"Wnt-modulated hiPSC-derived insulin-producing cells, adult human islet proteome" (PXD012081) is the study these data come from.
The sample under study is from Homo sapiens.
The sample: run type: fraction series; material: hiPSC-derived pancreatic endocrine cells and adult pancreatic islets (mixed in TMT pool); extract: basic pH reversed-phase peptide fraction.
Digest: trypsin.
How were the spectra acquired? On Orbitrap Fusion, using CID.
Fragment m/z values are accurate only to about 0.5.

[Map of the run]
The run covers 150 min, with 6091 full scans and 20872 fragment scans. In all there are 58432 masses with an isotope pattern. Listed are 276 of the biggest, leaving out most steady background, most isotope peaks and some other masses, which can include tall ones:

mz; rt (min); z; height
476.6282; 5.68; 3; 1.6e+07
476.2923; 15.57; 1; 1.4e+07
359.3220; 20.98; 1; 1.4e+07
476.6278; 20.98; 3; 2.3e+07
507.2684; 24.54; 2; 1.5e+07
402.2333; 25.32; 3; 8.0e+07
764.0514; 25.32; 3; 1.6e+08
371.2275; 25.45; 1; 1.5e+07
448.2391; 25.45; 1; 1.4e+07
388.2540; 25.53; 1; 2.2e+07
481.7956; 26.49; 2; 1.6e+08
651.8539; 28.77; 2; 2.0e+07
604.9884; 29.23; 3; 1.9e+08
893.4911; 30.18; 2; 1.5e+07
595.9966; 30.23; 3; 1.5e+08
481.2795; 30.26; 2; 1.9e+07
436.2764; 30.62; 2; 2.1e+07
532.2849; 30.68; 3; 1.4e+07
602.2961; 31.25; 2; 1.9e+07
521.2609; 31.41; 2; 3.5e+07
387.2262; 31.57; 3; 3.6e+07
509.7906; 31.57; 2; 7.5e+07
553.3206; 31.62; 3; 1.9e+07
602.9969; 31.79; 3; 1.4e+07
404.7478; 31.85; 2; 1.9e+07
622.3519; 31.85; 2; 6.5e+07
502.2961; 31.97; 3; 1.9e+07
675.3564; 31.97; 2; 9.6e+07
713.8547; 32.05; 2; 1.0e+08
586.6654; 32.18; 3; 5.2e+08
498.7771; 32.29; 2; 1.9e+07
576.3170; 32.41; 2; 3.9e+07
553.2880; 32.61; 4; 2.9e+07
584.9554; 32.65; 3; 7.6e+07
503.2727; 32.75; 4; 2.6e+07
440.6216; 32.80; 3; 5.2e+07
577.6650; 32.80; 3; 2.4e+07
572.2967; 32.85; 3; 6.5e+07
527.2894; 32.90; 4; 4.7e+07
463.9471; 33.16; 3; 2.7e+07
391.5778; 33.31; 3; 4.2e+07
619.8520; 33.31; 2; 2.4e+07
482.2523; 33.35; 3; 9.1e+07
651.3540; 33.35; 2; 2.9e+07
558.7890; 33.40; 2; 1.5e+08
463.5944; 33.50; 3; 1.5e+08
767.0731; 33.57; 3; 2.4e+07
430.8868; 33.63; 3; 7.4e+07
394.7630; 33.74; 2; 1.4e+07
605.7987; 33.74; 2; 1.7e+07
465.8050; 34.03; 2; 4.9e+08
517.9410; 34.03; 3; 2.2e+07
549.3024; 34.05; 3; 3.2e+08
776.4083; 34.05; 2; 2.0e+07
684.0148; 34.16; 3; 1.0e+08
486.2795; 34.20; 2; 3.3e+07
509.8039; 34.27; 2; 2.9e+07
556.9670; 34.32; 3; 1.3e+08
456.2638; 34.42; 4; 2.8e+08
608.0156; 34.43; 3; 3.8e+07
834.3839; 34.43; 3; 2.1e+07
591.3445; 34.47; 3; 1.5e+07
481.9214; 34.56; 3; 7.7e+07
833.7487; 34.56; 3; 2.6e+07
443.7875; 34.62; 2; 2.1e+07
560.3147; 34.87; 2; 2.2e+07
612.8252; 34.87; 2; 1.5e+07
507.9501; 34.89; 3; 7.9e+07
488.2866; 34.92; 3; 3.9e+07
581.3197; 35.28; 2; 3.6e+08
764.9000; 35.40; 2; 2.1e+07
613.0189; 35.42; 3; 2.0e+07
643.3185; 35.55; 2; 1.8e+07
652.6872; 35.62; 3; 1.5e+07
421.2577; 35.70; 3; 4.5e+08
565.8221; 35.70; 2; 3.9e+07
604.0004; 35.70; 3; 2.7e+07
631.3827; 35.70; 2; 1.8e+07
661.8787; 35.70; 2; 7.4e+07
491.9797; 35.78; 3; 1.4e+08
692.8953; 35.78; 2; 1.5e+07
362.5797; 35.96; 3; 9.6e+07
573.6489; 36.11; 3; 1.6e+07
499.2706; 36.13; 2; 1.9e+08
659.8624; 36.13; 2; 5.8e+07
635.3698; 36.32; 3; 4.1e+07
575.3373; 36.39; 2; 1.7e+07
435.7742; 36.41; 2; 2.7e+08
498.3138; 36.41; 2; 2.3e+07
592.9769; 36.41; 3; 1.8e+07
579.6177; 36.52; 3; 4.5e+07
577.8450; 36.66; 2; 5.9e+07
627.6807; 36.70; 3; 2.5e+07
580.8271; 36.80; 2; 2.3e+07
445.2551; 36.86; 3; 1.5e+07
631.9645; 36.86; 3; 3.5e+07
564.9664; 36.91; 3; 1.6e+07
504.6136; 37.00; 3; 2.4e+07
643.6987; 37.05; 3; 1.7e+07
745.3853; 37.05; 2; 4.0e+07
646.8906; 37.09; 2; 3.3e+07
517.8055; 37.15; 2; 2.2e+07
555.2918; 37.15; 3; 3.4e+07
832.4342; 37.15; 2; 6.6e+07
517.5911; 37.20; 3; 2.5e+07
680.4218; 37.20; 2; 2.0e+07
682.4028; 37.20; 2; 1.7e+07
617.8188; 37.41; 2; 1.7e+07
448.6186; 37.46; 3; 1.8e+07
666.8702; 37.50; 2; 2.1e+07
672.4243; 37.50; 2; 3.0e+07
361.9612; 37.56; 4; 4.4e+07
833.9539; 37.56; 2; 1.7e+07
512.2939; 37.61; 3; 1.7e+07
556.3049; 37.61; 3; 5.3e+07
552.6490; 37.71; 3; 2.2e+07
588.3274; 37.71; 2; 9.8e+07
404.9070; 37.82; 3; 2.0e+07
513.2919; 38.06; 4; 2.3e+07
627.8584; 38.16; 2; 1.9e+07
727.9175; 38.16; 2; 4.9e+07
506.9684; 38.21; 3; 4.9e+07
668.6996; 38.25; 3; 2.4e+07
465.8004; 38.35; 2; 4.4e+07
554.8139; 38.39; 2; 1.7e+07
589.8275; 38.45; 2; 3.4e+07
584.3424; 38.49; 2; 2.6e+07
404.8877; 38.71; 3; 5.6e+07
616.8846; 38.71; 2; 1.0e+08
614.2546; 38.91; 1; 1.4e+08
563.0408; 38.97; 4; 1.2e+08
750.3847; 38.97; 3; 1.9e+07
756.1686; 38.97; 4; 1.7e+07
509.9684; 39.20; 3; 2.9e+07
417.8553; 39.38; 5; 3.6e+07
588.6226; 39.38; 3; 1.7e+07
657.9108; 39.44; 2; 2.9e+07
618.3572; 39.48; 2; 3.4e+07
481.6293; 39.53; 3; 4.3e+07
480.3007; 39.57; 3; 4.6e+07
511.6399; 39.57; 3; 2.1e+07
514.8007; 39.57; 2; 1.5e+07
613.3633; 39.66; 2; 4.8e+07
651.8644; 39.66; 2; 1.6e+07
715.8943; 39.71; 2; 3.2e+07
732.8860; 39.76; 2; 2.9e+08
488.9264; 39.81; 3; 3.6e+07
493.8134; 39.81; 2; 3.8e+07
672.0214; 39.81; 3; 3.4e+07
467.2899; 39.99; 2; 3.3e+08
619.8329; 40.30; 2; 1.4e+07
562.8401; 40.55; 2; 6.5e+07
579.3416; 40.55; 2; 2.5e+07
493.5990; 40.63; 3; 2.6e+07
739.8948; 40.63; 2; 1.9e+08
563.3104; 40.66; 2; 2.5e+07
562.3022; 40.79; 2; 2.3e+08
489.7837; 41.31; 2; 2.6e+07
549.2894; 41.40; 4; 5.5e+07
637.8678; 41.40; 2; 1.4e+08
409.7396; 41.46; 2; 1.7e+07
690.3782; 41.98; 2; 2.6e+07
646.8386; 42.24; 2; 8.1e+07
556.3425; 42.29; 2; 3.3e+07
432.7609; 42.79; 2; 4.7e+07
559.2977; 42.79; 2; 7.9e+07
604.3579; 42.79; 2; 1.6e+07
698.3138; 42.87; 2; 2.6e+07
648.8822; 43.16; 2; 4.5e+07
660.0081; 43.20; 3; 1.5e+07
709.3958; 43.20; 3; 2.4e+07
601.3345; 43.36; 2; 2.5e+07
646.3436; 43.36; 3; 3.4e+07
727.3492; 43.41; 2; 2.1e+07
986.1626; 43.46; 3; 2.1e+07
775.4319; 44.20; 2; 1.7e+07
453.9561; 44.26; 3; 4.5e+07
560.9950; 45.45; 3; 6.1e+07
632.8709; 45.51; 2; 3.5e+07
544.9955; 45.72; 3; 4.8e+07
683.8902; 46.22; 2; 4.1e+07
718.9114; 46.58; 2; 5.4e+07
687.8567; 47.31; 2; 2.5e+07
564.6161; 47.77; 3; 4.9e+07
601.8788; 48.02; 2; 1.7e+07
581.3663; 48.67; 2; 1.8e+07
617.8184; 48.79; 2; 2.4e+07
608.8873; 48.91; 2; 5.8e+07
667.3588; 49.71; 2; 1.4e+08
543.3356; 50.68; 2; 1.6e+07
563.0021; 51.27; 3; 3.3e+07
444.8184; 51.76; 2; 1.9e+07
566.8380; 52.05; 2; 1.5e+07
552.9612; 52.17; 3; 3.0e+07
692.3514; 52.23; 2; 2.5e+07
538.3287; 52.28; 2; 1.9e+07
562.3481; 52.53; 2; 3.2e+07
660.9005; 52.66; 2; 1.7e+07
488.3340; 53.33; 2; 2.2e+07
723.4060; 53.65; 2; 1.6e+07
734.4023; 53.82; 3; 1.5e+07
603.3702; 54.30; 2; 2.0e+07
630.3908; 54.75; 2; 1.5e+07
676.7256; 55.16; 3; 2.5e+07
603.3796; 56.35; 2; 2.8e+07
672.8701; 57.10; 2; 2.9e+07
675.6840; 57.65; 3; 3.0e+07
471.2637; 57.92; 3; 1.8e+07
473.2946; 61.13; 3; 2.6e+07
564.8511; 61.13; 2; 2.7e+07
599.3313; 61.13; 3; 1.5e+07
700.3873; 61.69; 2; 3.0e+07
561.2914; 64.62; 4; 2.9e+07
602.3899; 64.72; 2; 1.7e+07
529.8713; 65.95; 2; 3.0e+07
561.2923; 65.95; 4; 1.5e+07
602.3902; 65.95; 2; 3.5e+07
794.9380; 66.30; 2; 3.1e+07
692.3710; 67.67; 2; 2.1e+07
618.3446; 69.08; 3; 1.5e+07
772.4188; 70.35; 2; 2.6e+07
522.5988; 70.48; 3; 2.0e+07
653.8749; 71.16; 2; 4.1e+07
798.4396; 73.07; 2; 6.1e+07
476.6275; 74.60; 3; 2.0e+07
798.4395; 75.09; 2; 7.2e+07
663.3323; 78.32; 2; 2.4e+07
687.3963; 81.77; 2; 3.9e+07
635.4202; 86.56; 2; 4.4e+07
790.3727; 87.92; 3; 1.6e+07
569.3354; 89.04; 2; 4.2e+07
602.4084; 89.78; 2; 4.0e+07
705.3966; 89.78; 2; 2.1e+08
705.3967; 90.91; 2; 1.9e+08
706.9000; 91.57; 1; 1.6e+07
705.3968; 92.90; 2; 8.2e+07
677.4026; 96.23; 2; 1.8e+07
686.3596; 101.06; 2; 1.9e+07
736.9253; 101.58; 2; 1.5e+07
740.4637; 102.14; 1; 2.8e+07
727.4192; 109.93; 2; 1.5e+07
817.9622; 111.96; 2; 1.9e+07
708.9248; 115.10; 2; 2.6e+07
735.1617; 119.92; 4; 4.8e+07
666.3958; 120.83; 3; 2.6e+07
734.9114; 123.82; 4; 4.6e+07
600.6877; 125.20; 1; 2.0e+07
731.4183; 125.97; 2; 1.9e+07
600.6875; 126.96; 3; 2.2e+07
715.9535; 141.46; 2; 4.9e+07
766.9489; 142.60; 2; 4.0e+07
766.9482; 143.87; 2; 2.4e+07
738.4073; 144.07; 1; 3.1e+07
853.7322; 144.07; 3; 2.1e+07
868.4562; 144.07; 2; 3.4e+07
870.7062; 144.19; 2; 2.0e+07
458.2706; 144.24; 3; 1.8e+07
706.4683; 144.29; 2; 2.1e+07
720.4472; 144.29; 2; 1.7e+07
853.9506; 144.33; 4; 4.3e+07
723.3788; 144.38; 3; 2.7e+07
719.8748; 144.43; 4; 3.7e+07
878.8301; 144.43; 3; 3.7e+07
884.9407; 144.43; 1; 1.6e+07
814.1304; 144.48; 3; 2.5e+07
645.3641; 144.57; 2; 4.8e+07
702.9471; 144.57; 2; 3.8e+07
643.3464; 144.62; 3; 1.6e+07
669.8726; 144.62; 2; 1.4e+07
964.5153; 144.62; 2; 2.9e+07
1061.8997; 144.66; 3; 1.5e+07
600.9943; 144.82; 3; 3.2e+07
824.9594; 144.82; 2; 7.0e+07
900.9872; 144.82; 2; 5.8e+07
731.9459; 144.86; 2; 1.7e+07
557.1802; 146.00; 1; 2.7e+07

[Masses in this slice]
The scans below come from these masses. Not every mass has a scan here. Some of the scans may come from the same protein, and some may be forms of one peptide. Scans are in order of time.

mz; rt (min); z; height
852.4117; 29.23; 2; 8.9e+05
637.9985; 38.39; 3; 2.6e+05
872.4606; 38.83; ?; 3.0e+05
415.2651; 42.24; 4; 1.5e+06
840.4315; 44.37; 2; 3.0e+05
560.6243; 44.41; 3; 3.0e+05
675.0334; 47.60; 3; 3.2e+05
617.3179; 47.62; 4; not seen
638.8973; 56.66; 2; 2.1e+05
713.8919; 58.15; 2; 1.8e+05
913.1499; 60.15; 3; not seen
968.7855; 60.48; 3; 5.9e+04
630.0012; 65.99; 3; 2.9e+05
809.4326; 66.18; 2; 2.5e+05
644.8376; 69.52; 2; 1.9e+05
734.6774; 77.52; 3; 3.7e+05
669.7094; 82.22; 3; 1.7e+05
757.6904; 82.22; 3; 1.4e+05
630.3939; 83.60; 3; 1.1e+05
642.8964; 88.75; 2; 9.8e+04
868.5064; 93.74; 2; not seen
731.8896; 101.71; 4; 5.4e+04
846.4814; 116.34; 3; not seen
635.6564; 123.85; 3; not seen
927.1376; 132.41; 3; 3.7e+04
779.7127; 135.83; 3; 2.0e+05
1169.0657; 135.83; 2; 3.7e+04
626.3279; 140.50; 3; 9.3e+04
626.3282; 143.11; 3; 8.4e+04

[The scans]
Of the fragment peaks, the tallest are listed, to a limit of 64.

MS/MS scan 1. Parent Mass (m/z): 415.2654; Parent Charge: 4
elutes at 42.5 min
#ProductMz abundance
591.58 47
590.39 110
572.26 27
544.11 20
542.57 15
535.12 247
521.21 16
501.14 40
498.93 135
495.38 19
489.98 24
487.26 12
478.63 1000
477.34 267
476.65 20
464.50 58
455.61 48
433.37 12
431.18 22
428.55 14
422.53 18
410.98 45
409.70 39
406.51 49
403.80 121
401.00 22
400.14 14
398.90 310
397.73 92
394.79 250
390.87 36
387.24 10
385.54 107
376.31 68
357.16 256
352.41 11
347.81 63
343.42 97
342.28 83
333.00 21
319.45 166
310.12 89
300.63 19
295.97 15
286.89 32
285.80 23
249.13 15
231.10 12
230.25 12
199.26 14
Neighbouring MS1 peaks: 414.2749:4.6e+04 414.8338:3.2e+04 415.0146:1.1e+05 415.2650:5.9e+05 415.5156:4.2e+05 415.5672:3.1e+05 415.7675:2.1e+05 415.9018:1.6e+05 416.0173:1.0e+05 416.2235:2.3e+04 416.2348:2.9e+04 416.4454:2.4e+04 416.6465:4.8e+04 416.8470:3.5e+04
Peak labels:
y1 +K[+229.1629] 376.31
y2 +T 477.34
y3 +L 590.39
b4^2 478.63
b4^3 319.45
b5^2 +I 535.12
b5^3 357.16
b6^3 +L 394.79
y4-H2O^2 343.42
Plausible peptides:
* [+229.1629]-K[+229.1629]C[+57.0215]AHILTK[+229.1629] (confidence 0.75)
* anything else (confidence 0.25)
Source protein: Coatomer subunit gamma-1 (COPG1, Q9Y678), if the peptide is right

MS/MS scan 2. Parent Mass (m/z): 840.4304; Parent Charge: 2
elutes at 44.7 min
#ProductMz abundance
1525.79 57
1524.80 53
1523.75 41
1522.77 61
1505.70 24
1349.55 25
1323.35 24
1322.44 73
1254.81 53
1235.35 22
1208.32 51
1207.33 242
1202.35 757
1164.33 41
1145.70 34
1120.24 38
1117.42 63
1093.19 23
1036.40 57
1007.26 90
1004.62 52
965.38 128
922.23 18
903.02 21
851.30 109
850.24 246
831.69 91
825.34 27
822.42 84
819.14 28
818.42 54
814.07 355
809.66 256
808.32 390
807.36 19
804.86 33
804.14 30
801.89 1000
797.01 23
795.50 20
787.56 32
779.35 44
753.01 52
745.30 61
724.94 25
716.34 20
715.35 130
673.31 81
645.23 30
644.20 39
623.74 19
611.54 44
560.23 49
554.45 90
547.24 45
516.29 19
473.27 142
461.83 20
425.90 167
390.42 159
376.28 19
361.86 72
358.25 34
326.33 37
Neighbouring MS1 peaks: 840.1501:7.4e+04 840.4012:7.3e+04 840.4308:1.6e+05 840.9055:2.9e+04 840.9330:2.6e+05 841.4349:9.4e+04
Peak labels:
y5 516.29
y7 +GA 644.20
y8 +A 715.35
y10 +YE 1007.26
y12 +SL 1207.33
y13 +D 1322.44
b2 +[+229.1629]-QD 473.27
b3 +S 560.23
b4 +L 673.31
b6 +YE 965.38
b7 +A 1036.40
b9 +GA 1164.33
b10 +A 1235.35
b11 +N 1349.55
b13 +VG 1505.70
b5-H2O 818.42
b5-NH3 819.14
a5 808.32
y8 13C 716.34
y12 13C 1208.32
y13 13C 1323.35
Plausible peptides:
* [+229.1629]-QDSLYEAGAANVGR (confidence 0.99)
Source protein: Protein LRATD1 (LRATD1, Q96KN4)

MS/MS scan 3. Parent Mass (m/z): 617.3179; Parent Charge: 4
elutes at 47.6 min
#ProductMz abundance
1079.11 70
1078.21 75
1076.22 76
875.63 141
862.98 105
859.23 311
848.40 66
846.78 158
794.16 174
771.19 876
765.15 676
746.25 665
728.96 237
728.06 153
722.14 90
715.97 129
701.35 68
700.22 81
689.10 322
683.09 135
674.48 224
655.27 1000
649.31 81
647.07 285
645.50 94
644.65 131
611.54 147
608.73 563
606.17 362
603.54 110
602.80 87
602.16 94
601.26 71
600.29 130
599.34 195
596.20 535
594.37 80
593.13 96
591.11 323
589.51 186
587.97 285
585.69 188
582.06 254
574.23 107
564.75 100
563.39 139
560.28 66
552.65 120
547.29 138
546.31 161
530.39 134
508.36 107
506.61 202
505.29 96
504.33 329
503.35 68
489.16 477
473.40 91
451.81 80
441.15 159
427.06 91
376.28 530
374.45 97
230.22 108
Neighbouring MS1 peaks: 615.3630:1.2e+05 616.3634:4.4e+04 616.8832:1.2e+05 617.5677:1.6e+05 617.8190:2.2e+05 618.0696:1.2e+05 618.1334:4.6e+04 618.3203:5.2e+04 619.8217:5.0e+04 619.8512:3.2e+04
Peak labels:
y4 504.33
y7^2 +DK[+229.1629]D 546.31
y9^2 +NS 647.07
y11^2 +MY 794.16
y12^2 +Y 875.63
b6^2 506.61
b7^2 +Y 587.97
b10^2 +NSD 746.25
b12^3 +K[+229.1629]D 655.27
b15^3 +TVE 765.15
y4 13C 505.29
Plausible peptides:
* [+229.1629]-RPYAYMYNSDK[+229.1629]DTVER (confidence 0.99)
Source protein: Kinesin-like protein KIF1A (KIF1A, Q12756)

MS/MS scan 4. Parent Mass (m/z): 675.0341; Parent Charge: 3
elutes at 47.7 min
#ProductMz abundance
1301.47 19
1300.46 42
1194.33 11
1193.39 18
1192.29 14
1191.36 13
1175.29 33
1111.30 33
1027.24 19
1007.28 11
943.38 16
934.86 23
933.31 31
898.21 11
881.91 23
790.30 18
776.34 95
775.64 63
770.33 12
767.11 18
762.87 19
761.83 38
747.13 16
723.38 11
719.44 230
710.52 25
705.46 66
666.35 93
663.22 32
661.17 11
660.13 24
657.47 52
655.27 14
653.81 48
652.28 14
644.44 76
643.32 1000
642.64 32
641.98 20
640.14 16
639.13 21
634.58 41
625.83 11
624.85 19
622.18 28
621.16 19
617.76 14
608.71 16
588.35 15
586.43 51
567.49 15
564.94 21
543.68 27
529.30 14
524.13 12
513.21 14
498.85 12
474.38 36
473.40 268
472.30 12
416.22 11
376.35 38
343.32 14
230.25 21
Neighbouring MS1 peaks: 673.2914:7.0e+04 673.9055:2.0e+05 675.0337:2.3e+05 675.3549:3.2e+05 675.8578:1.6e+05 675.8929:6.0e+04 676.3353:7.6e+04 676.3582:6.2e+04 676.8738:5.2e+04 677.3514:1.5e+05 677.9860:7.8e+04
Peak labels:
y1 +K[+229.1629] 376.35
y2 +P 473.40
b13^2 776.34
y4-H2O 705.46
b5-NH3 666.35
b11-H2O^2 641.98
y11^2 or b12^2 719.44
y2 13C 474.38
Plausible peptides:
* [+229.1629]-GELGPSQEGSEHIPK[+229.1629] (confidence 0.99)
Source protein: Isoform 12 of Sorbin and SH3 domain-containing protein 1 (SORBS1, Q9BX66-12)

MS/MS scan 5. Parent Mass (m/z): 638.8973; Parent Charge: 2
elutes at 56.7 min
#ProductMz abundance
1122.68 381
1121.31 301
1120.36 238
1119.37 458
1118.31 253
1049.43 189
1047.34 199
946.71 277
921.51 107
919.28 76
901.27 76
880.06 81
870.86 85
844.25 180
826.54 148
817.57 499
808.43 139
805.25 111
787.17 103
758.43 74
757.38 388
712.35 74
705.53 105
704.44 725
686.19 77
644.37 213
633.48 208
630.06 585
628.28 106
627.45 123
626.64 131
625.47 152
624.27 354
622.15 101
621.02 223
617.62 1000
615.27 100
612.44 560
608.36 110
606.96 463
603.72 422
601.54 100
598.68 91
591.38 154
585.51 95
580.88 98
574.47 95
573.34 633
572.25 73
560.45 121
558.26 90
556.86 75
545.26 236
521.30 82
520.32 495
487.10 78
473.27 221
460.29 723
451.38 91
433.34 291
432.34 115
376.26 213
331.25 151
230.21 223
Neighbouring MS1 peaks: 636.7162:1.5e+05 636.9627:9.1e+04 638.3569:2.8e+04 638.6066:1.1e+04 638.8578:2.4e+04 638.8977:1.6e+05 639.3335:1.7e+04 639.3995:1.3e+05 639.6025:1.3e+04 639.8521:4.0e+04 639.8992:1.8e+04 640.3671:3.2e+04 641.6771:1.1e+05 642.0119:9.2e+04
Peak labels:
y1 +K[+229.1629] 376.26
y2 +G 433.34
y3 +S 520.32
y4 +L 633.48
y5 +A 704.44
y6 +I 817.57
y7 +E 946.71
b1 +[+229.1629]-T 331.25
b2 +E 460.29
b3 +I 573.34
b4 +A 644.37
b5 +L 757.38
b6-H2O 826.54
a2 432.34
a3 545.26
precursor-H2O^2 630.06
y3 13C 521.30
b3 13C 574.47
y5 13C 705.53
b5 13C 758.43
Plausible peptides:
* [+229.1629]-TEIALSGK[+229.1629] (confidence 0.99)
Source protein: Guanine nucleotide exchange factor C9orf72 (C9orf72, Q96LT7)

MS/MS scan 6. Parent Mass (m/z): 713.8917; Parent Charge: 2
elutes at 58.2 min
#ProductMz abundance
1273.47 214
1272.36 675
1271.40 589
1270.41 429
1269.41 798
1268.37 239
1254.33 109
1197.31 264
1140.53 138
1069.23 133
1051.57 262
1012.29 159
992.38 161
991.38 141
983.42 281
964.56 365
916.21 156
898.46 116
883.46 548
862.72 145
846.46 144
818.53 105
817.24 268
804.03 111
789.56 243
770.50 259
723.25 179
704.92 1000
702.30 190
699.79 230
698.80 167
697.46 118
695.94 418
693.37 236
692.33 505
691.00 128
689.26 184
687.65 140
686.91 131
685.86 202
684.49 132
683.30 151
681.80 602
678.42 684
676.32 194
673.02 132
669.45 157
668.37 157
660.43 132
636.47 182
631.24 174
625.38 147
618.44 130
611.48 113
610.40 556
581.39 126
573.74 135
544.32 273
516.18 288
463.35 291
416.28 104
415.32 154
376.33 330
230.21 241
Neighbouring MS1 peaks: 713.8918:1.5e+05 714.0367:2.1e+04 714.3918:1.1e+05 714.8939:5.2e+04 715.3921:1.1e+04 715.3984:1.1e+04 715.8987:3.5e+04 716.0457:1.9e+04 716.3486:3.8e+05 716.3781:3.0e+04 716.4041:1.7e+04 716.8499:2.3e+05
Peak labels:
y1 +K[+229.1629] 376.33
y2 +S 463.35
y3 +F 610.40
y5 +C[+57.0215]I 883.46
y7 +QE 1140.53
b2 +[+229.1629]-GQ 415.32
b3 +E 544.32
b6 +C[+57.0215]IF 964.56
b7 +S 1051.57
a4 676.32
precursor-H2O^2 704.92
y3 13C 611.48
Plausible peptides:
* [+229.1629]-GQEC[+57.0215]IFSK[+229.1629] (confidence 0.99)
Source protein: Protein LRATD1 (LRATD1, Q96KN4)

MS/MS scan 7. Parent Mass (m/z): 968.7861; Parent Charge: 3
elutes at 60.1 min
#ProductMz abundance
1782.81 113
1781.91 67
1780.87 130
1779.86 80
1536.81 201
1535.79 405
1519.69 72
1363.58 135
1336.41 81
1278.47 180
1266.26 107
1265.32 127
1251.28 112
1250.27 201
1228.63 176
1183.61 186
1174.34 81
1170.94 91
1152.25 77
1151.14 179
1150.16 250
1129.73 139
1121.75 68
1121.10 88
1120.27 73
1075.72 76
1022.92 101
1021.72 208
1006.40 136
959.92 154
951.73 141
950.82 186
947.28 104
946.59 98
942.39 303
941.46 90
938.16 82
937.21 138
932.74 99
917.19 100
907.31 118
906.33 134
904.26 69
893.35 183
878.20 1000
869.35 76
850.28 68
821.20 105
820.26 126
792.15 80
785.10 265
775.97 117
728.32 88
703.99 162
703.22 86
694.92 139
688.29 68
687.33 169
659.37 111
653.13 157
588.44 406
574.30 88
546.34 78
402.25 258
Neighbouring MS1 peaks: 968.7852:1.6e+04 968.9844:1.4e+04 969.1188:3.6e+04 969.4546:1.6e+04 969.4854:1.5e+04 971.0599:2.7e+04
Peak labels:
y7 893.35
y11 1265.32
y12 +A 1336.41
b6^2 588.44
b7^2 +E 653.13
b9^2 +TY 785.10
b10^2 +A 820.26
b11^2 +D 878.20
b12^2 +G 906.33
b13^2 +A 942.39
b14^2 +E 1006.40
b16^2 +TE 1121.75
b17^2 +V 1170.94
b18^2 +D 1228.63
y4-H2O 546.34
y6 or y14-H2O^2 792.15
y11 13C 1266.26
Plausible peptides:
* [+229.1629]-K[+229.1629]C[+57.0215]ALEDETYADGAETEVDC[+57.0215]NR (confidence 0.99)
Source protein: Follistatin-related protein 1 (FSTL1, Q12841)

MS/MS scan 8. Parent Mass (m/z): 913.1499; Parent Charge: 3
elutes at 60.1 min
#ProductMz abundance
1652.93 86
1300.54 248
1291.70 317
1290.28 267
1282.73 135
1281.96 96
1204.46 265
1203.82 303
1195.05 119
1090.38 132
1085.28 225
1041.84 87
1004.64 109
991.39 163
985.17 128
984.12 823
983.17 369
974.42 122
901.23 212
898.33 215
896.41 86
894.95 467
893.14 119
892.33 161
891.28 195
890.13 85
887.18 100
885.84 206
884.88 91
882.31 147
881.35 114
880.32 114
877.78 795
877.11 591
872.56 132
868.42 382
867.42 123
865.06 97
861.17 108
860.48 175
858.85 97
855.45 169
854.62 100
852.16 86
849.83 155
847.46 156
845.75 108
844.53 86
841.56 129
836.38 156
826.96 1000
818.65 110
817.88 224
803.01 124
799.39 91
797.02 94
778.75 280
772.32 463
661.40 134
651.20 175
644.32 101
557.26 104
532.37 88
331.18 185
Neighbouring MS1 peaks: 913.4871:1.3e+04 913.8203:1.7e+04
Peak labels:
y2 +K[+229.1629]R 532.37
y3 +E 661.40
y6 +SQD 991.39
y7 +V 1090.38
y9 +PL 1300.54
y12^2 +PGT 778.75
y13 +P 1652.93
y13^2 826.96
y14^2 +T 877.78
y16^2 +PD 983.17
y20^2 1204.46
b3 +[+229.1629]-TPE 557.26
b5 +SQ 772.32
b8 +PDT 1085.28
b20^2 1281.96
y14-H2O^2 868.42
b15-H2O^2 865.06
b1 or y3^2 331.18
b4 or y3-NH3 644.32
y6-NH3 or y16-H2O^2 974.42
Plausible peptides:
* [+229.1629]-TPESQPDTPPGTPLVSQDEK[+229.1629]R (confidence 0.99)
Source protein: Bifunctional polynucleotide phosphatase/kinase (PNKP, Q96T60)

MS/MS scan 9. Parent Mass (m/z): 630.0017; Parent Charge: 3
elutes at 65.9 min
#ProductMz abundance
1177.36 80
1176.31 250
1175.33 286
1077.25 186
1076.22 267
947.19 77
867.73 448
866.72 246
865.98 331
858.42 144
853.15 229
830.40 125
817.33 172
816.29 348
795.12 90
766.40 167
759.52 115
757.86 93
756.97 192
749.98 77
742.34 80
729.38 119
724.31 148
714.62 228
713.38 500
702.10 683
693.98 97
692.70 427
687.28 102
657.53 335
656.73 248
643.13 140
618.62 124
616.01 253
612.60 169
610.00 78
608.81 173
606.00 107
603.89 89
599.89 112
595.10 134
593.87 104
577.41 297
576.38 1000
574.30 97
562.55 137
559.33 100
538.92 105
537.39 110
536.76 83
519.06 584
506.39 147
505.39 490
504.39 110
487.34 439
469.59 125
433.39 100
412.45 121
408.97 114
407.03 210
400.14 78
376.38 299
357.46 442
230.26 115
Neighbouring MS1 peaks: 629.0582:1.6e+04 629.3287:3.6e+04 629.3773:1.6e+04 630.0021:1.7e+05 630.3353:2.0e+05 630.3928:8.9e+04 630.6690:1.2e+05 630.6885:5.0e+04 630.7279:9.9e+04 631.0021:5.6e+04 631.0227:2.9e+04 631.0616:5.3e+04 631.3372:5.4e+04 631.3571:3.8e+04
Peak labels:
y1 +K[+229.1629] 376.38
y2 +E 505.39
y3 +A 576.38
y4 +H 713.38
y4^2 357.46
y7^2 +MEV 536.76
b3 +[+229.1629]-DLT 559.33
b4 +Q 687.28
b5 +E 816.29
b6 +M 947.19
b7^2 +E 538.92
b10^2 +VHA 692.70
b11^2 +E 756.97
y2 13C 506.39
y3 13C 577.41
b5 13C 817.33
Plausible peptides:
* [+229.1629]-DLTQEMEVHAEK[+229.1629] (confidence 0.99)
Source protein: Utrophin (UTRN, P46939)

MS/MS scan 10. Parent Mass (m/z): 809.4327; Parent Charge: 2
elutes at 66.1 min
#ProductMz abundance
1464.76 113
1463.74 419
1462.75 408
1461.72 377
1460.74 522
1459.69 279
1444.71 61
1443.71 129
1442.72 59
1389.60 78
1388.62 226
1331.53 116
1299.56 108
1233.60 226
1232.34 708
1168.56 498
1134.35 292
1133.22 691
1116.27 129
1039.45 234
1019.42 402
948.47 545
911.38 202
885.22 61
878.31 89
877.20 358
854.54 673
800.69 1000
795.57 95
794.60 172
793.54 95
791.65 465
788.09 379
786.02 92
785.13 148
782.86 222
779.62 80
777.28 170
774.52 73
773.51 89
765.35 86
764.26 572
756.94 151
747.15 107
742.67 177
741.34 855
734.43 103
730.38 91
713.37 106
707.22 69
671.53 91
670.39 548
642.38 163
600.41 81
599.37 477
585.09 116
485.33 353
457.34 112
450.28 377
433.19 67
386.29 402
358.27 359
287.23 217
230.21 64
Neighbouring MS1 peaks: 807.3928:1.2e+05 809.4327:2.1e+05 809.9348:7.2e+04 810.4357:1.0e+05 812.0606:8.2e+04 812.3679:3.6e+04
Peak labels:
y4 450.28
y6 +QE 707.22
y7 +G 764.26
y8 +L 877.20
y9 +A 948.47
y10 +A 1019.42
y11 +N 1133.22
y12 +V 1232.34
y13 +V 1331.53
b1 +[+229.1629]-G 287.23
b2 +V 386.29
b3 +V 485.33
b4 +N 599.37
b5 +A 670.39
b6 +A 741.34
b7 +L 854.54
b8 +G 911.38
b9 +Q 1039.45
b10 +E 1168.56
b11 +M 1299.56
b13 +GS 1443.71
y4-NH3 433.19
y7-NH3 747.15
a2 358.27
a3 457.34
a5 642.38
a6 713.37
precursor-H2O^2 800.69
b4 13C 600.41
b5 13C 671.53
y7 13C 765.35
y8 13C 878.31
y11 13C 1134.35
b13 13C 1444.71
Plausible peptides:
* [+229.1629]-GVVNAALGQEMGSR (confidence 0.99)
Source protein: Intraflagellar transport protein 56 (IFT56, A0AVF1)

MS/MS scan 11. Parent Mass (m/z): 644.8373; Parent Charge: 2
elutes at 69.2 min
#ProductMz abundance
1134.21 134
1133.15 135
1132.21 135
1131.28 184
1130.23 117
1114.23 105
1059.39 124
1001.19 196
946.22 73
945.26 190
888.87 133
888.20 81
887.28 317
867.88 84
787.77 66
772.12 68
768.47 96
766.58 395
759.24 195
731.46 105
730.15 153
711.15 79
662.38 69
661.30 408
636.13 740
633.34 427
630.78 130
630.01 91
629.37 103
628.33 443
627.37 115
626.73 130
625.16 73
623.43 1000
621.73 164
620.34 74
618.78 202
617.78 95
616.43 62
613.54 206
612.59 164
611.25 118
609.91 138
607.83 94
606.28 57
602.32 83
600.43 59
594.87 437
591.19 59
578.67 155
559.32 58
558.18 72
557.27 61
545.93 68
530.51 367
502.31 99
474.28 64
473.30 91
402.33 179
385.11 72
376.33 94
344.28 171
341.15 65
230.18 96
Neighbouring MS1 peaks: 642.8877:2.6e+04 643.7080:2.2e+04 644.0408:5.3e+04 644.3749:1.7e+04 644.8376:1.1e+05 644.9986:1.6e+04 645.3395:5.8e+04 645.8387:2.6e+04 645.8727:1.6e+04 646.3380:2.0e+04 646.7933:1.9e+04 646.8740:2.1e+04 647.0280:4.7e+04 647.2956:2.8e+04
Peak labels:
y3 +NIR 402.33
y5 +PE 628.33
y6 +M 759.24
y7 +W 945.26
y7^2 473.30
b1 +[+229.1629]-N 344.28
b2 +W 530.51
b3 +M 661.30
b5 +PE 887.28
y3-NH3 385.11
y5-NH3 611.25
a2 502.31
a3 633.34
precursor-H2O^2 636.13
y5 13C 629.37
b3 13C 662.38
b5 13C 888.20
y7 13C 946.22
Plausible peptides:
* [+229.1629]-NWMPENIR (confidence 0.99)
Source protein: Neuropilin-1 (NRP1, O14786)

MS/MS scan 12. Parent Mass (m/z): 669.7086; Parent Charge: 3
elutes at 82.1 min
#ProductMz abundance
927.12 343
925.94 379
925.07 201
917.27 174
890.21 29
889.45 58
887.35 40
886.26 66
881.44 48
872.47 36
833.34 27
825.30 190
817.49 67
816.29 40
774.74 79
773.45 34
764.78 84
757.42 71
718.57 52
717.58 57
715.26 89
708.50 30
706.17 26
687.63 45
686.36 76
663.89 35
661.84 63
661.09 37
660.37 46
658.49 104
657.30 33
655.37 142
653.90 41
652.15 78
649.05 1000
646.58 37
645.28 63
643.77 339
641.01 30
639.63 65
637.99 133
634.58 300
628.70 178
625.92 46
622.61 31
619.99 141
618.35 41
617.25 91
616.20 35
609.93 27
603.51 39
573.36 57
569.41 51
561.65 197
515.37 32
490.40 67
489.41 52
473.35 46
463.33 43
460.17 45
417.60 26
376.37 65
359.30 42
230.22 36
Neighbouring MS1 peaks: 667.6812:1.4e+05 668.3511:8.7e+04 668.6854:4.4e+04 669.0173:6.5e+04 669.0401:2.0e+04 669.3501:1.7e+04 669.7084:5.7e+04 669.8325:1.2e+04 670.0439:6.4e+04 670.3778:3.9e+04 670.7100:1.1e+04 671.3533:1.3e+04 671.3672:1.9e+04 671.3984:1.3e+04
Peak labels:
y3 +IK[+229.1629]R 645.28
y5 +GM 833.34
y7^2 +C[+57.0215]Q 561.65
y8^2 +E 625.92
y12^2 825.30
b1 +[+229.1629]-E 359.30
b2 +T 460.17
b3 +I 573.36
b4 +L 686.36
b5 +A 757.42
b12^2 917.27
a4 658.49
y8-NH3^2 or y8-H2O^2 617.25
Plausible peptides:
* [+229.1629]-ETILAEC[+57.0215]QGMIK[+229.1629]R (confidence 0.99)
Source protein: Cullin-5 (CUL5, Q93034)

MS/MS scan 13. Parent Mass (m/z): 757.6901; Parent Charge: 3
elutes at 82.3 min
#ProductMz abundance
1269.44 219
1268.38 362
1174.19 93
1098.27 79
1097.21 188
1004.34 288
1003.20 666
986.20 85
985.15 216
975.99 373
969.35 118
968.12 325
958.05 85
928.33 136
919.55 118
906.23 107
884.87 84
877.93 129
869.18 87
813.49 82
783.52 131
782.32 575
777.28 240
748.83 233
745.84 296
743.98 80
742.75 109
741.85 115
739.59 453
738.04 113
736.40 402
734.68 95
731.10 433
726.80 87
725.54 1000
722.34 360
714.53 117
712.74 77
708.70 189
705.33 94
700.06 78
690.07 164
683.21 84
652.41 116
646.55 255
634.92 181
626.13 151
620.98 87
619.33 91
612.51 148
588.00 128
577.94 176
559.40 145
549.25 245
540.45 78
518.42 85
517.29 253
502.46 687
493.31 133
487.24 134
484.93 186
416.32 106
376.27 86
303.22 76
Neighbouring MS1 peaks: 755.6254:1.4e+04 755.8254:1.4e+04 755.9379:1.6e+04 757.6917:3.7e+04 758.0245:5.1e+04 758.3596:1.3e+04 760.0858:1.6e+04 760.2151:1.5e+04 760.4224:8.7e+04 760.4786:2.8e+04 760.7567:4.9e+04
Peak labels:
y2 +QR 303.22
y3 +L 416.32
y4 +T 517.29
y6 +ME 777.28
y7 +E 906.23
y8 +P 1003.20
y8^2 502.46
y9^2 +N 559.40
y10^2 +G 588.00
y11^2 +E 652.41
b4 619.33
b5 +Y 782.32
b6 +W 968.12
b7 +E 1097.21
b8^2 +G 577.94
b9 +N 1268.38
b9^2 634.92
b10^2 +P 683.21
b12^2 +EM 813.49
b14^2 +ET 928.33
b15^2 +L 985.15
y12-H2O^2 736.40
b15-H2O^2 975.99
y4 13C 518.42
y8 13C 1004.34
b7 13C 1098.27
b9 13C 1269.44
Plausible peptides:
* [+229.1629]-NSSTYWEGNPEMETLQR (confidence 0.99)
Source protein: Threonine--tRNA ligase 2, cytoplasmic (TARS3, A2RTX5)

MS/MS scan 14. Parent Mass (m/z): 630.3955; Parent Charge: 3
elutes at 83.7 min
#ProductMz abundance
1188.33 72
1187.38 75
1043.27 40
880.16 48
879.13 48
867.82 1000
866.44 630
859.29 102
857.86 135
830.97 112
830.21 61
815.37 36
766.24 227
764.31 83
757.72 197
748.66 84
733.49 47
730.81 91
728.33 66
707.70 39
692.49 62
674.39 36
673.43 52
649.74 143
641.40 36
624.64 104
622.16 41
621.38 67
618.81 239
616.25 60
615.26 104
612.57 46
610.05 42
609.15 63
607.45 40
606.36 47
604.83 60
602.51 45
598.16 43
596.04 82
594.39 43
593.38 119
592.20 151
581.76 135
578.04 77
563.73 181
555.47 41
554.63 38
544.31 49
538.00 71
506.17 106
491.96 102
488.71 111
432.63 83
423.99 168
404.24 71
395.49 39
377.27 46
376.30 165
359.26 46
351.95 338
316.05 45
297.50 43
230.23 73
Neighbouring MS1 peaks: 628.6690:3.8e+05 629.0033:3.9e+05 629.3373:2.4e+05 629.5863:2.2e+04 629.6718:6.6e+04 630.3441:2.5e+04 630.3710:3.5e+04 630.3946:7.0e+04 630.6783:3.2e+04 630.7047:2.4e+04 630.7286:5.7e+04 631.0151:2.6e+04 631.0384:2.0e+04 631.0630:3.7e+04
Peak labels:
y1 +K[+229.1629] 376.30
y2 +K[+229.1629] 733.49
y3^2 +L 423.99
y4^2 +E 488.71
y5^2 +V 538.00
y6^2 +S 581.76
y8^2 +AI 673.43
y9^2 +N 730.81
y10^2 +A 766.24
b3 +[+229.1629]-EAN 544.31
b4 +A 615.26
b5 +I 728.33
b6 +S 815.37
b10^2 757.72
b10-H2O^2 748.66
precursor-H2O^3 624.64
y1 13C 377.27
Plausible peptides:
* [+229.1629]-EANAISVELK[+229.1629]K[+229.1629] (confidence 0.99)
Source protein: Kinesin-like protein KIF1A (KIF1A, Q12756) (or a close relative)

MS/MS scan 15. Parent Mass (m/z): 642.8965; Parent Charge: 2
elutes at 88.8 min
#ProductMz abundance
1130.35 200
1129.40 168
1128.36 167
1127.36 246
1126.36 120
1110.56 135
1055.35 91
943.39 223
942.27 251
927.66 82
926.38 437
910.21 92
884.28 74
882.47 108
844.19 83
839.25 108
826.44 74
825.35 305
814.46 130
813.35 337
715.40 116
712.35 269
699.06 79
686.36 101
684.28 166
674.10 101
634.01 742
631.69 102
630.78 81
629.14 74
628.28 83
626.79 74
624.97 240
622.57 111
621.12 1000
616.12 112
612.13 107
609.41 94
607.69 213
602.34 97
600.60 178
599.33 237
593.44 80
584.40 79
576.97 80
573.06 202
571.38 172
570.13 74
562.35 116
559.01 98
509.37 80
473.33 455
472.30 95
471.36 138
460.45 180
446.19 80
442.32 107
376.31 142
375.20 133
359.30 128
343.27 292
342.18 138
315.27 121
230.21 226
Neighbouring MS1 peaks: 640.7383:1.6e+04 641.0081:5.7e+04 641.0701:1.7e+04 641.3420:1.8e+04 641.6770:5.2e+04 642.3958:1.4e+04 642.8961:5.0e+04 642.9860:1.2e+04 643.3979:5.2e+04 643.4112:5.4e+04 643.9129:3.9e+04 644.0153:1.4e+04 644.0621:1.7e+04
Peak labels:
y3 +PSR 359.30
y5 +LT 573.06
y6 +L 686.36
y8 +QQ 942.27
b1 +[+229.1629]-L 343.27
b2 +Q 471.36
b3 +Q 599.33
b4 +L 712.35
b5 +L 825.35
b6 +T 926.38
b8 +PS 1110.56
a1 315.27
a3 571.38
precursor-H2O^2 634.01
b5 13C 826.44
Plausible peptides:
* [+229.1629]-LQQLLTPSR (confidence 0.99)
Source protein: DENN domain-containing protein 4B (DENND4B, O75064)

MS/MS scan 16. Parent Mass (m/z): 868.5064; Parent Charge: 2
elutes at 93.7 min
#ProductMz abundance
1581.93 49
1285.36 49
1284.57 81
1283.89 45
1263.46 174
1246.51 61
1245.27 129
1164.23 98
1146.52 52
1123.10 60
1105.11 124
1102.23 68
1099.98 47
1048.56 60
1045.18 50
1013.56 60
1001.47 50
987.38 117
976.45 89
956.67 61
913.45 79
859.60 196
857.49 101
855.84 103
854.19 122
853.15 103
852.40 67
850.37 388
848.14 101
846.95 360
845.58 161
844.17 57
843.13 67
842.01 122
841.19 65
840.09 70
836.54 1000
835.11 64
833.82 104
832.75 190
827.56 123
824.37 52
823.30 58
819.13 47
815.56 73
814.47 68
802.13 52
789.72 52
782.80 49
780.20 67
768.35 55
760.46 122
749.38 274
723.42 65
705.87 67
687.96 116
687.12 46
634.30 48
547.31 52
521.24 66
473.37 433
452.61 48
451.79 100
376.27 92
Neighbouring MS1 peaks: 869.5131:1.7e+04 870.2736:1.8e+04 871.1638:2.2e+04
Peak labels:
y1 +K[+229.1629] 376.27
y2 +P 473.37
y5 +STV 760.46
y7 +NI 987.38
b2 +[+229.1629]-YQ 521.24
b3 +I 634.30
b4 +N[+0.9840] 749.38
b6 +NI 976.45
b9 +STV 1263.46
b5-H2O 845.58
b8-H2O 1146.52
precursor-H2O^2 859.60
Plausible peptides:
* [+229.1629]-YQIN[+0.9840]NISTVPK[+229.1629] (confidence 0.98)
Source protein: Tight junction protein 1 (TJP1, Q07157)

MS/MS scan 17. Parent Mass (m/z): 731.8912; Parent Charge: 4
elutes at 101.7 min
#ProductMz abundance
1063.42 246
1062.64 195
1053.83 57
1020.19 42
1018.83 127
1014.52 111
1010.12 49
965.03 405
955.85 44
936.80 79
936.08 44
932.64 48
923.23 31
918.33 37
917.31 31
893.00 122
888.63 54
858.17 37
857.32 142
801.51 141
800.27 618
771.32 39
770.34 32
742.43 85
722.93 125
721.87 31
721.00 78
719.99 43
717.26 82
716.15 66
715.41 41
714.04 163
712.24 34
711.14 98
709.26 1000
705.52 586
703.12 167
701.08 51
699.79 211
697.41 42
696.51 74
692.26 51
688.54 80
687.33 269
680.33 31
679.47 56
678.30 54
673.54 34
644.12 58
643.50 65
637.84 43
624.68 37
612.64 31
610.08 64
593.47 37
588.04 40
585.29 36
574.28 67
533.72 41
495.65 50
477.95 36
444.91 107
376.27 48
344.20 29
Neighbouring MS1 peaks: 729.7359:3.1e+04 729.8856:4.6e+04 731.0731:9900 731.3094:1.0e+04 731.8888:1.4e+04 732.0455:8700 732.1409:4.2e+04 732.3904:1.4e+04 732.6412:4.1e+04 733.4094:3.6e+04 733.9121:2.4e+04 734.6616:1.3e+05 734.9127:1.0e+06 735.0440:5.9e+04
Peak labels:
y5^2 444.91
y10^2 714.04
y13^2 +DDG 857.32
y14^2 +A 893.00
y16^2 +GS 965.03
y17^2 +V 1014.52
y18^2 +P 1063.42
y18^3 709.26
b1 +[+229.1629]-N 344.20
b3 +VM 574.28
b4 +L 687.33
b18^2 1018.83
y11^2 or y4-NH3 742.43
y12^2 or b5 800.27
Plausible peptides:
* [+229.1629]-NVMLLPVGSADDGAHSQN[+0.9840]EK[+229.1629]LNR (confidence 0.85)
* [+229.1629]-NVMLLPVGSADDGAHSQ[+0.9840]NEK[+229.1629]LNR (confidence 0.10)
Same sequence; the site is what is uncertain.
Source protein: Cytosolic non-specific dipeptidase (CNDP2, Q96KP4)

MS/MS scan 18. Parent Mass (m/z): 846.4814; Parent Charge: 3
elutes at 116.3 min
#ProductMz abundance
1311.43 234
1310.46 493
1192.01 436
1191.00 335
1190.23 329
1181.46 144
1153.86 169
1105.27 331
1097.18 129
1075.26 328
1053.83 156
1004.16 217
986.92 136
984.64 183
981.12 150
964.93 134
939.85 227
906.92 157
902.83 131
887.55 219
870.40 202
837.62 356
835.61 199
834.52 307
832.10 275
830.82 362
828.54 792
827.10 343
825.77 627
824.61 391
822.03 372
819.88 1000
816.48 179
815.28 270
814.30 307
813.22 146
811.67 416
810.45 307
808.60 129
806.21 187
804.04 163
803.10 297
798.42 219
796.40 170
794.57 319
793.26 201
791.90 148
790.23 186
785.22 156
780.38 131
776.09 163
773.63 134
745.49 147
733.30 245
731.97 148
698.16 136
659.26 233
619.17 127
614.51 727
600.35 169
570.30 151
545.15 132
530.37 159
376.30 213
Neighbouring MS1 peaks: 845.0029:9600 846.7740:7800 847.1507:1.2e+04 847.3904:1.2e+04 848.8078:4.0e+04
Peak labels:
y6 828.54
y11 1310.46
y12^2 +K[+229.1629] 834.52
y13^2 +H 902.83
y14^2 +Y 984.64
y16^2 +LQ 1105.27
b3 +[+229.1629]-VLQ 570.30
b4 +Y 733.30
b5 +H 870.40
b6^2 +K[+229.1629] 614.51
b10^2 811.67
b14^2 1075.26
b10-H2O^2 803.10
y11 13C 1311.43
Plausible peptides:
* [+229.1629]-VLQYHK[+229.1629]PVQASYFETLR (confidence 0.99)
Source protein: Diphosphoinositol polyphosphate phosphohydrolase 1 (NUDT3, O95989)

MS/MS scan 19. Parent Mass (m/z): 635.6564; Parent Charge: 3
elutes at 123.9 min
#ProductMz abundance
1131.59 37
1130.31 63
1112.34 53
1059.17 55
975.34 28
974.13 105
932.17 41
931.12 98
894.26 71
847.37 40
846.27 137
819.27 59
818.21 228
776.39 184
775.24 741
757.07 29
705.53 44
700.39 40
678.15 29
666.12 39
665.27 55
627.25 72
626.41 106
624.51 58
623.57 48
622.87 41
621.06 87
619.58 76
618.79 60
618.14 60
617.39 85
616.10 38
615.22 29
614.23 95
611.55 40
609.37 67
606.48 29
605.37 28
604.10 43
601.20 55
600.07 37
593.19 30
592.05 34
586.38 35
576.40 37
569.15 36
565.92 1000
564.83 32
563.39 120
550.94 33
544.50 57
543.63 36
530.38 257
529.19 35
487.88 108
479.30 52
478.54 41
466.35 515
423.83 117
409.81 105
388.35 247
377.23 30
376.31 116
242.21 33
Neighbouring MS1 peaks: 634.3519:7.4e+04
Peak labels:
y4 563.39
y5 +D 678.15
y6 +P 775.24
y6^2 388.35
y7 +A 846.27
y7^2 423.83
y8 +Q 974.13
y8^2 487.88
b4 818.21
b4^2 409.81
b5 +I 931.12
b6^2 +Q 530.38
b7 +A 1130.31
b7^2 565.92
b8^2 +P 614.23
y3 or b5^2 466.35
y6 13C 776.39
b4 13C 819.27
y7 13C 847.37
b5 13C 932.17
Plausible peptides:
* [+229.1629]-C[+57.0215]EWLIQAPDPYQR (confidence 0.99)
Source protein: Neuropilin-1 (NRP1, O14786)

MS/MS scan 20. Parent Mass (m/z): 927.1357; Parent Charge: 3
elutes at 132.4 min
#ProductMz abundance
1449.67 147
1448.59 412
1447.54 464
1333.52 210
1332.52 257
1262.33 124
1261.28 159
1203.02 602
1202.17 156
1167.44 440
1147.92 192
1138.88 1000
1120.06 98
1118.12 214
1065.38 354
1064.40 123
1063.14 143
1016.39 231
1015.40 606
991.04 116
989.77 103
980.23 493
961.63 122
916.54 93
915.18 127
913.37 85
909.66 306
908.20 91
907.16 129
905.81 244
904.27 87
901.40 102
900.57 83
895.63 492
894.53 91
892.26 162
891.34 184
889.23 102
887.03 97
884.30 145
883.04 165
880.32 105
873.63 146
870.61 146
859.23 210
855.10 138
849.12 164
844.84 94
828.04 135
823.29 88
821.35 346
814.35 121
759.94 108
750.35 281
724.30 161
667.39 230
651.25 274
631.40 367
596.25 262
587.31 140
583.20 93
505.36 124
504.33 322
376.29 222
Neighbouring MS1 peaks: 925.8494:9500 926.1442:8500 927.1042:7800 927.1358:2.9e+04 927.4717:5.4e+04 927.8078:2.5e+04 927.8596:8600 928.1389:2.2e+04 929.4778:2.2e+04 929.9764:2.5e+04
Peak labels:
y1 +K[+229.1629] 376.29
y3 +GA 504.33
y4 +M[+15.9949] 651.25
y5 +V 750.35
y6 +A 821.35
y11 1332.52
y12^2 +W 759.94
b6 913.37
b9^2 +NYA 631.40
b10 +W 1447.54
b10^2 724.30
b12^2 +PT 823.29
b15^2 +AEI 980.23
b16^2 +A 1015.40
b17^2 +V 1065.38
b18^2 +M[+15.9949] 1138.88
b19^2 +G 1167.44
b20^2 +A 1203.02
b12-H2O^2 814.35
y3 13C 505.36
y11 13C 1333.52
b10 13C 1448.59
Plausible peptides:
* [+229.1629]-HLC[+57.0215]GDTNYAWPTAEIAVM[+15.9949]GAK[+229.1629] (confidence 0.99)
Source protein: Propionyl-CoA carboxylase beta chain, mitochondrial (PCCB, P05166)

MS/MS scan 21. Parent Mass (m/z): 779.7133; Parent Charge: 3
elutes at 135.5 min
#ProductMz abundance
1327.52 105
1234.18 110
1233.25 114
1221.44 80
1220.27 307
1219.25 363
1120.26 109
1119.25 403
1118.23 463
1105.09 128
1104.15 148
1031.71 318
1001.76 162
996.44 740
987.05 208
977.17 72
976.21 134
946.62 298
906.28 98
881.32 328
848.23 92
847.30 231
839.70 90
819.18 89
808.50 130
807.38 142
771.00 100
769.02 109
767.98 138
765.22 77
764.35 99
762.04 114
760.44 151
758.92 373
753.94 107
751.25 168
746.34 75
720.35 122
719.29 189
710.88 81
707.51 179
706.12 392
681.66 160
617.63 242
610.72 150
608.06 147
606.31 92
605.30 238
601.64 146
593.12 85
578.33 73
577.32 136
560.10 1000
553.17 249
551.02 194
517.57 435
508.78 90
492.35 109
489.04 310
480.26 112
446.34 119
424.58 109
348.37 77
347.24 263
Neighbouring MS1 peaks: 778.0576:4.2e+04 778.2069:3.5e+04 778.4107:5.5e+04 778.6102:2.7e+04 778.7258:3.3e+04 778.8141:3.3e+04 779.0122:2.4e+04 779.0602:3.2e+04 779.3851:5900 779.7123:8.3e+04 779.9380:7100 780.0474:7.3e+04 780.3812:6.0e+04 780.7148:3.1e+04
Peak labels:
y3 +ATR 347.24
y4 +V 446.34
y6 +EM 706.12
y7 +I 819.18
y8 +S 906.28
y10 +PD 1118.23
y10^2 560.10
y11 +D 1233.25
y11^2 617.63
y13^2 +GA 681.66
y14^2 +E 746.34
b3 +[+229.1629]-DFL 605.30
b4 +N 719.29
b5 +Q 847.30
b6 +E 976.21
b9 +GAD 1219.25
b14^2 881.32
b15^2 +M 946.62
b17^2 +VA 1031.71
b13-H2O^2 807.38
b16-H2O^2 987.05
y5 or a3 577.32
b3 13C 606.31
b5 13C 848.23
b6 13C 977.17
y10 13C 1119.25
b9 13C 1220.27
y11 13C 1234.18
Plausible peptides:
* [+229.1629]-DFLNQEGADPDSIEMVATR (confidence 0.99)
Source protein: Laminin subunit beta-2 (LAMB2, P55268)

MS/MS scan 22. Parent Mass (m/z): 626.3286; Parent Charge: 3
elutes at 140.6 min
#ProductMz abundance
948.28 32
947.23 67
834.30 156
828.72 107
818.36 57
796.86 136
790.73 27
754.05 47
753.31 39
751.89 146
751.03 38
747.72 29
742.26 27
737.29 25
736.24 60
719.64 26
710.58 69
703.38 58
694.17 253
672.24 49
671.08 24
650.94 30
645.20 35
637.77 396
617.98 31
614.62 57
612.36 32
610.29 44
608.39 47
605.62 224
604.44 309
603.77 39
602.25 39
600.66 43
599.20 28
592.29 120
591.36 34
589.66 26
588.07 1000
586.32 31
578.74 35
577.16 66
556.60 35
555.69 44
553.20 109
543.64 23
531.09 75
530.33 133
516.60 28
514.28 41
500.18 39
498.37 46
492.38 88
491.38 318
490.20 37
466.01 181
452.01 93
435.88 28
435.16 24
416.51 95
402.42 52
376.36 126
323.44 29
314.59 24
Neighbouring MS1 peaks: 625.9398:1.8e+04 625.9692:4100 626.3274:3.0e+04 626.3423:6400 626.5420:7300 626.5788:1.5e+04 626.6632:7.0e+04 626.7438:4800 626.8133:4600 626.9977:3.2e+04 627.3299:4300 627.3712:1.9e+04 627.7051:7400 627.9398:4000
Peak labels:
y1 +K[+229.1629] 376.36
y2 +D 491.38
y3 +L 604.44
y10^2 751.03
b2 +[+229.1629]-M[+15.9949]H 514.28
b4^2 +MW 416.51
b5^2 +V 466.01
b6^2 +E 530.33
b7^2 +D 588.07
b8^2 +V 637.77
b9^2 +L 694.17
y2 13C 492.38
Plausible peptides:
* [+229.1629]-M[+15.9949]HMWVEDVLDK[+229.1629] (confidence 0.65)
* [+229.1629]-MHM[+15.9949]WVEDVLDK[+229.1629] (confidence 0.30)
Same sequence; the site is what is uncertain.
Source protein: Prenylcysteine oxidase 1 (PCYOX1, Q9UHG3)

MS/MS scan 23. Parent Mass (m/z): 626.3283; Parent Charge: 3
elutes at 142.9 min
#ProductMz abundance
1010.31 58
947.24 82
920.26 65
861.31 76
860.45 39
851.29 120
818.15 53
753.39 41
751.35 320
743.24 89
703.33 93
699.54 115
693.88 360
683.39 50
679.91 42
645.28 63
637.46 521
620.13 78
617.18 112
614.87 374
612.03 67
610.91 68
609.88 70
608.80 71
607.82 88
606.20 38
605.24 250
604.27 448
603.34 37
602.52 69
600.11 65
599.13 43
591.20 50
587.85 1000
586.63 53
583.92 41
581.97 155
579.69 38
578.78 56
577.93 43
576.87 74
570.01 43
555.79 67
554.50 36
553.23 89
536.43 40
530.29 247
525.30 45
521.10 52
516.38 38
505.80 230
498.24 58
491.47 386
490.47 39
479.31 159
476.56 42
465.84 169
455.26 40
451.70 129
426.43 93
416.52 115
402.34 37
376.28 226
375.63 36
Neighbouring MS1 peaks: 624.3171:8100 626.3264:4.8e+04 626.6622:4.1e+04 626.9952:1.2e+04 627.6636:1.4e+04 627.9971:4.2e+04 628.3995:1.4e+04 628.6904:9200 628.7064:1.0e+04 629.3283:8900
Peak labels:
y1 +K[+229.1629] 376.28
y2 +D 491.47
y3 +L 604.27
y4 +V 703.33
y6 +ED 947.24
b2 +[+229.1629]-MH 498.24
b3 +M[+15.9949] 645.28
b4^2 +W 416.52
b5^2 +V 465.84
b6^2 +E 530.29
b7^2 +D 587.85
b8^2 +V 637.46
b9^2 +L 693.88
b10^2 +D 751.35
y8-H2O^2 607.82
a3 or y8^2 617.18
Plausible peptides:
* [+229.1629]-MHM[+15.9949]WVEDVLDK[+229.1629] (confidence 0.95)
Source protein: Prenylcysteine oxidase 1 (PCYOX1, Q9UHG3)

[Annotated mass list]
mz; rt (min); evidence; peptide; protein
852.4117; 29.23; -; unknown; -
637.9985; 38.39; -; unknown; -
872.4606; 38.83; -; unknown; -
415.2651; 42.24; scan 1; [+229.1629]-K[+229.1629]C[+57.0215]AHILTK[+229.1629] (uncertain); COPG1, if the peptide is right
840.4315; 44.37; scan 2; [+229.1629]-QDSLYEAGAANVGR; LRATD1
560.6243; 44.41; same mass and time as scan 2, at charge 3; [+229.1629]-QDSLYEAGAANVGR; LRATD1
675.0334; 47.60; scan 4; [+229.1629]-GELGPSQEGSEHIPK[+229.1629]; SORBS1
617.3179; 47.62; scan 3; [+229.1629]-RPYAYMYNSDK[+229.1629]DTVER; KIF1A
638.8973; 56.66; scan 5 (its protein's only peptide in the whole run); [+229.1629]-TEIALSGK[+229.1629]; C9orf72 (rests on one peptide)
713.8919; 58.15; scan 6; [+229.1629]-GQEC[+57.0215]IFSK[+229.1629]; LRATD1
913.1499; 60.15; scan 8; [+229.1629]-TPESQPDTPPGTPLVSQDEK[+229.1629]R; PNKP
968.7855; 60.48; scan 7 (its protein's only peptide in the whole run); [+229.1629]-K[+229.1629]C[+57.0215]ALEDETYADGAETEVDC[+57.0215]NR; FSTL1 (rests on one peptide)
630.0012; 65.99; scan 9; [+229.1629]-DLTQEMEVHAEK[+229.1629]; UTRN
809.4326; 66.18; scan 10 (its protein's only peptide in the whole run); [+229.1629]-GVVNAALGQEMGSR; IFT56 (rests on one peptide)
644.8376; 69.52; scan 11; [+229.1629]-NWMPENIR; NRP1
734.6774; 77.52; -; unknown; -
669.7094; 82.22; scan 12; [+229.1629]-ETILAEC[+57.0215]QGMIK[+229.1629]R; CUL5
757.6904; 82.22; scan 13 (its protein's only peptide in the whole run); [+229.1629]-NSSTYWEGNPEMETLQR; TARS3 (rests on one peptide)
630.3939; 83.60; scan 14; [+229.1629]-EANAISVELK[+229.1629]K[+229.1629]; KIF1A (or a close relative)
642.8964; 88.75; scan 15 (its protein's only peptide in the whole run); [+229.1629]-LQQLLTPSR; DENND4B (rests on one peptide)
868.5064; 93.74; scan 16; [+229.1629]-YQIN[+0.9840]NISTVPK[+229.1629]; TJP1
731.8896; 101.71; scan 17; [+229.1629]-NVMLLPVGSADDGAHSQN[+0.9840]EK[+229.1629]LNR (site uncertain); CNDP2
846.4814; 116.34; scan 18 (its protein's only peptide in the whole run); [+229.1629]-VLQYHK[+229.1629]PVQASYFETLR; NUDT3 (rests on one peptide)
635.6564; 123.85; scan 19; [+229.1629]-C[+57.0215]EWLIQAPDPYQR; NRP1
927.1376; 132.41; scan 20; [+229.1629]-HLC[+57.0215]GDTNYAWPTAEIAVM[+15.9949]GAK[+229.1629]; PCCB
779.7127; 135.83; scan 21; [+229.1629]-DFLNQEGADPDSIEMVATR; LAMB2
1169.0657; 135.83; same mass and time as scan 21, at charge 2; [+229.1629]-DFLNQEGADPDSIEMVATR; LAMB2
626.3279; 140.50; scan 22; [+229.1629]-M[+15.9949]HMWVEDVLDK[+229.1629] (site uncertain); PCYOX1
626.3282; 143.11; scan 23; [+229.1629]-MHM[+15.9949]WVEDVLDK[+229.1629]; PCYOX1

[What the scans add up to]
- Scans 2 and 6: 2 peptides of Protein LRATD1 (LRATD1, Q96KN4). These scans cover residues 91-98 and 163-176 of its 292 residues.
- Scans 3 and 14: 2 peptides of Kinesin-like protein KIF1A (KIF1A, Q12756). These scans cover residues 735-745 and 1601-1616 of its 1690 residues. 1 of the peptides could also come from a close relative.
- Scans 11 and 19: 2 peptides of Neuropilin-1 (NRP1, O14786). These scans cover residues 54-66 and 456-463 of its 923 residues.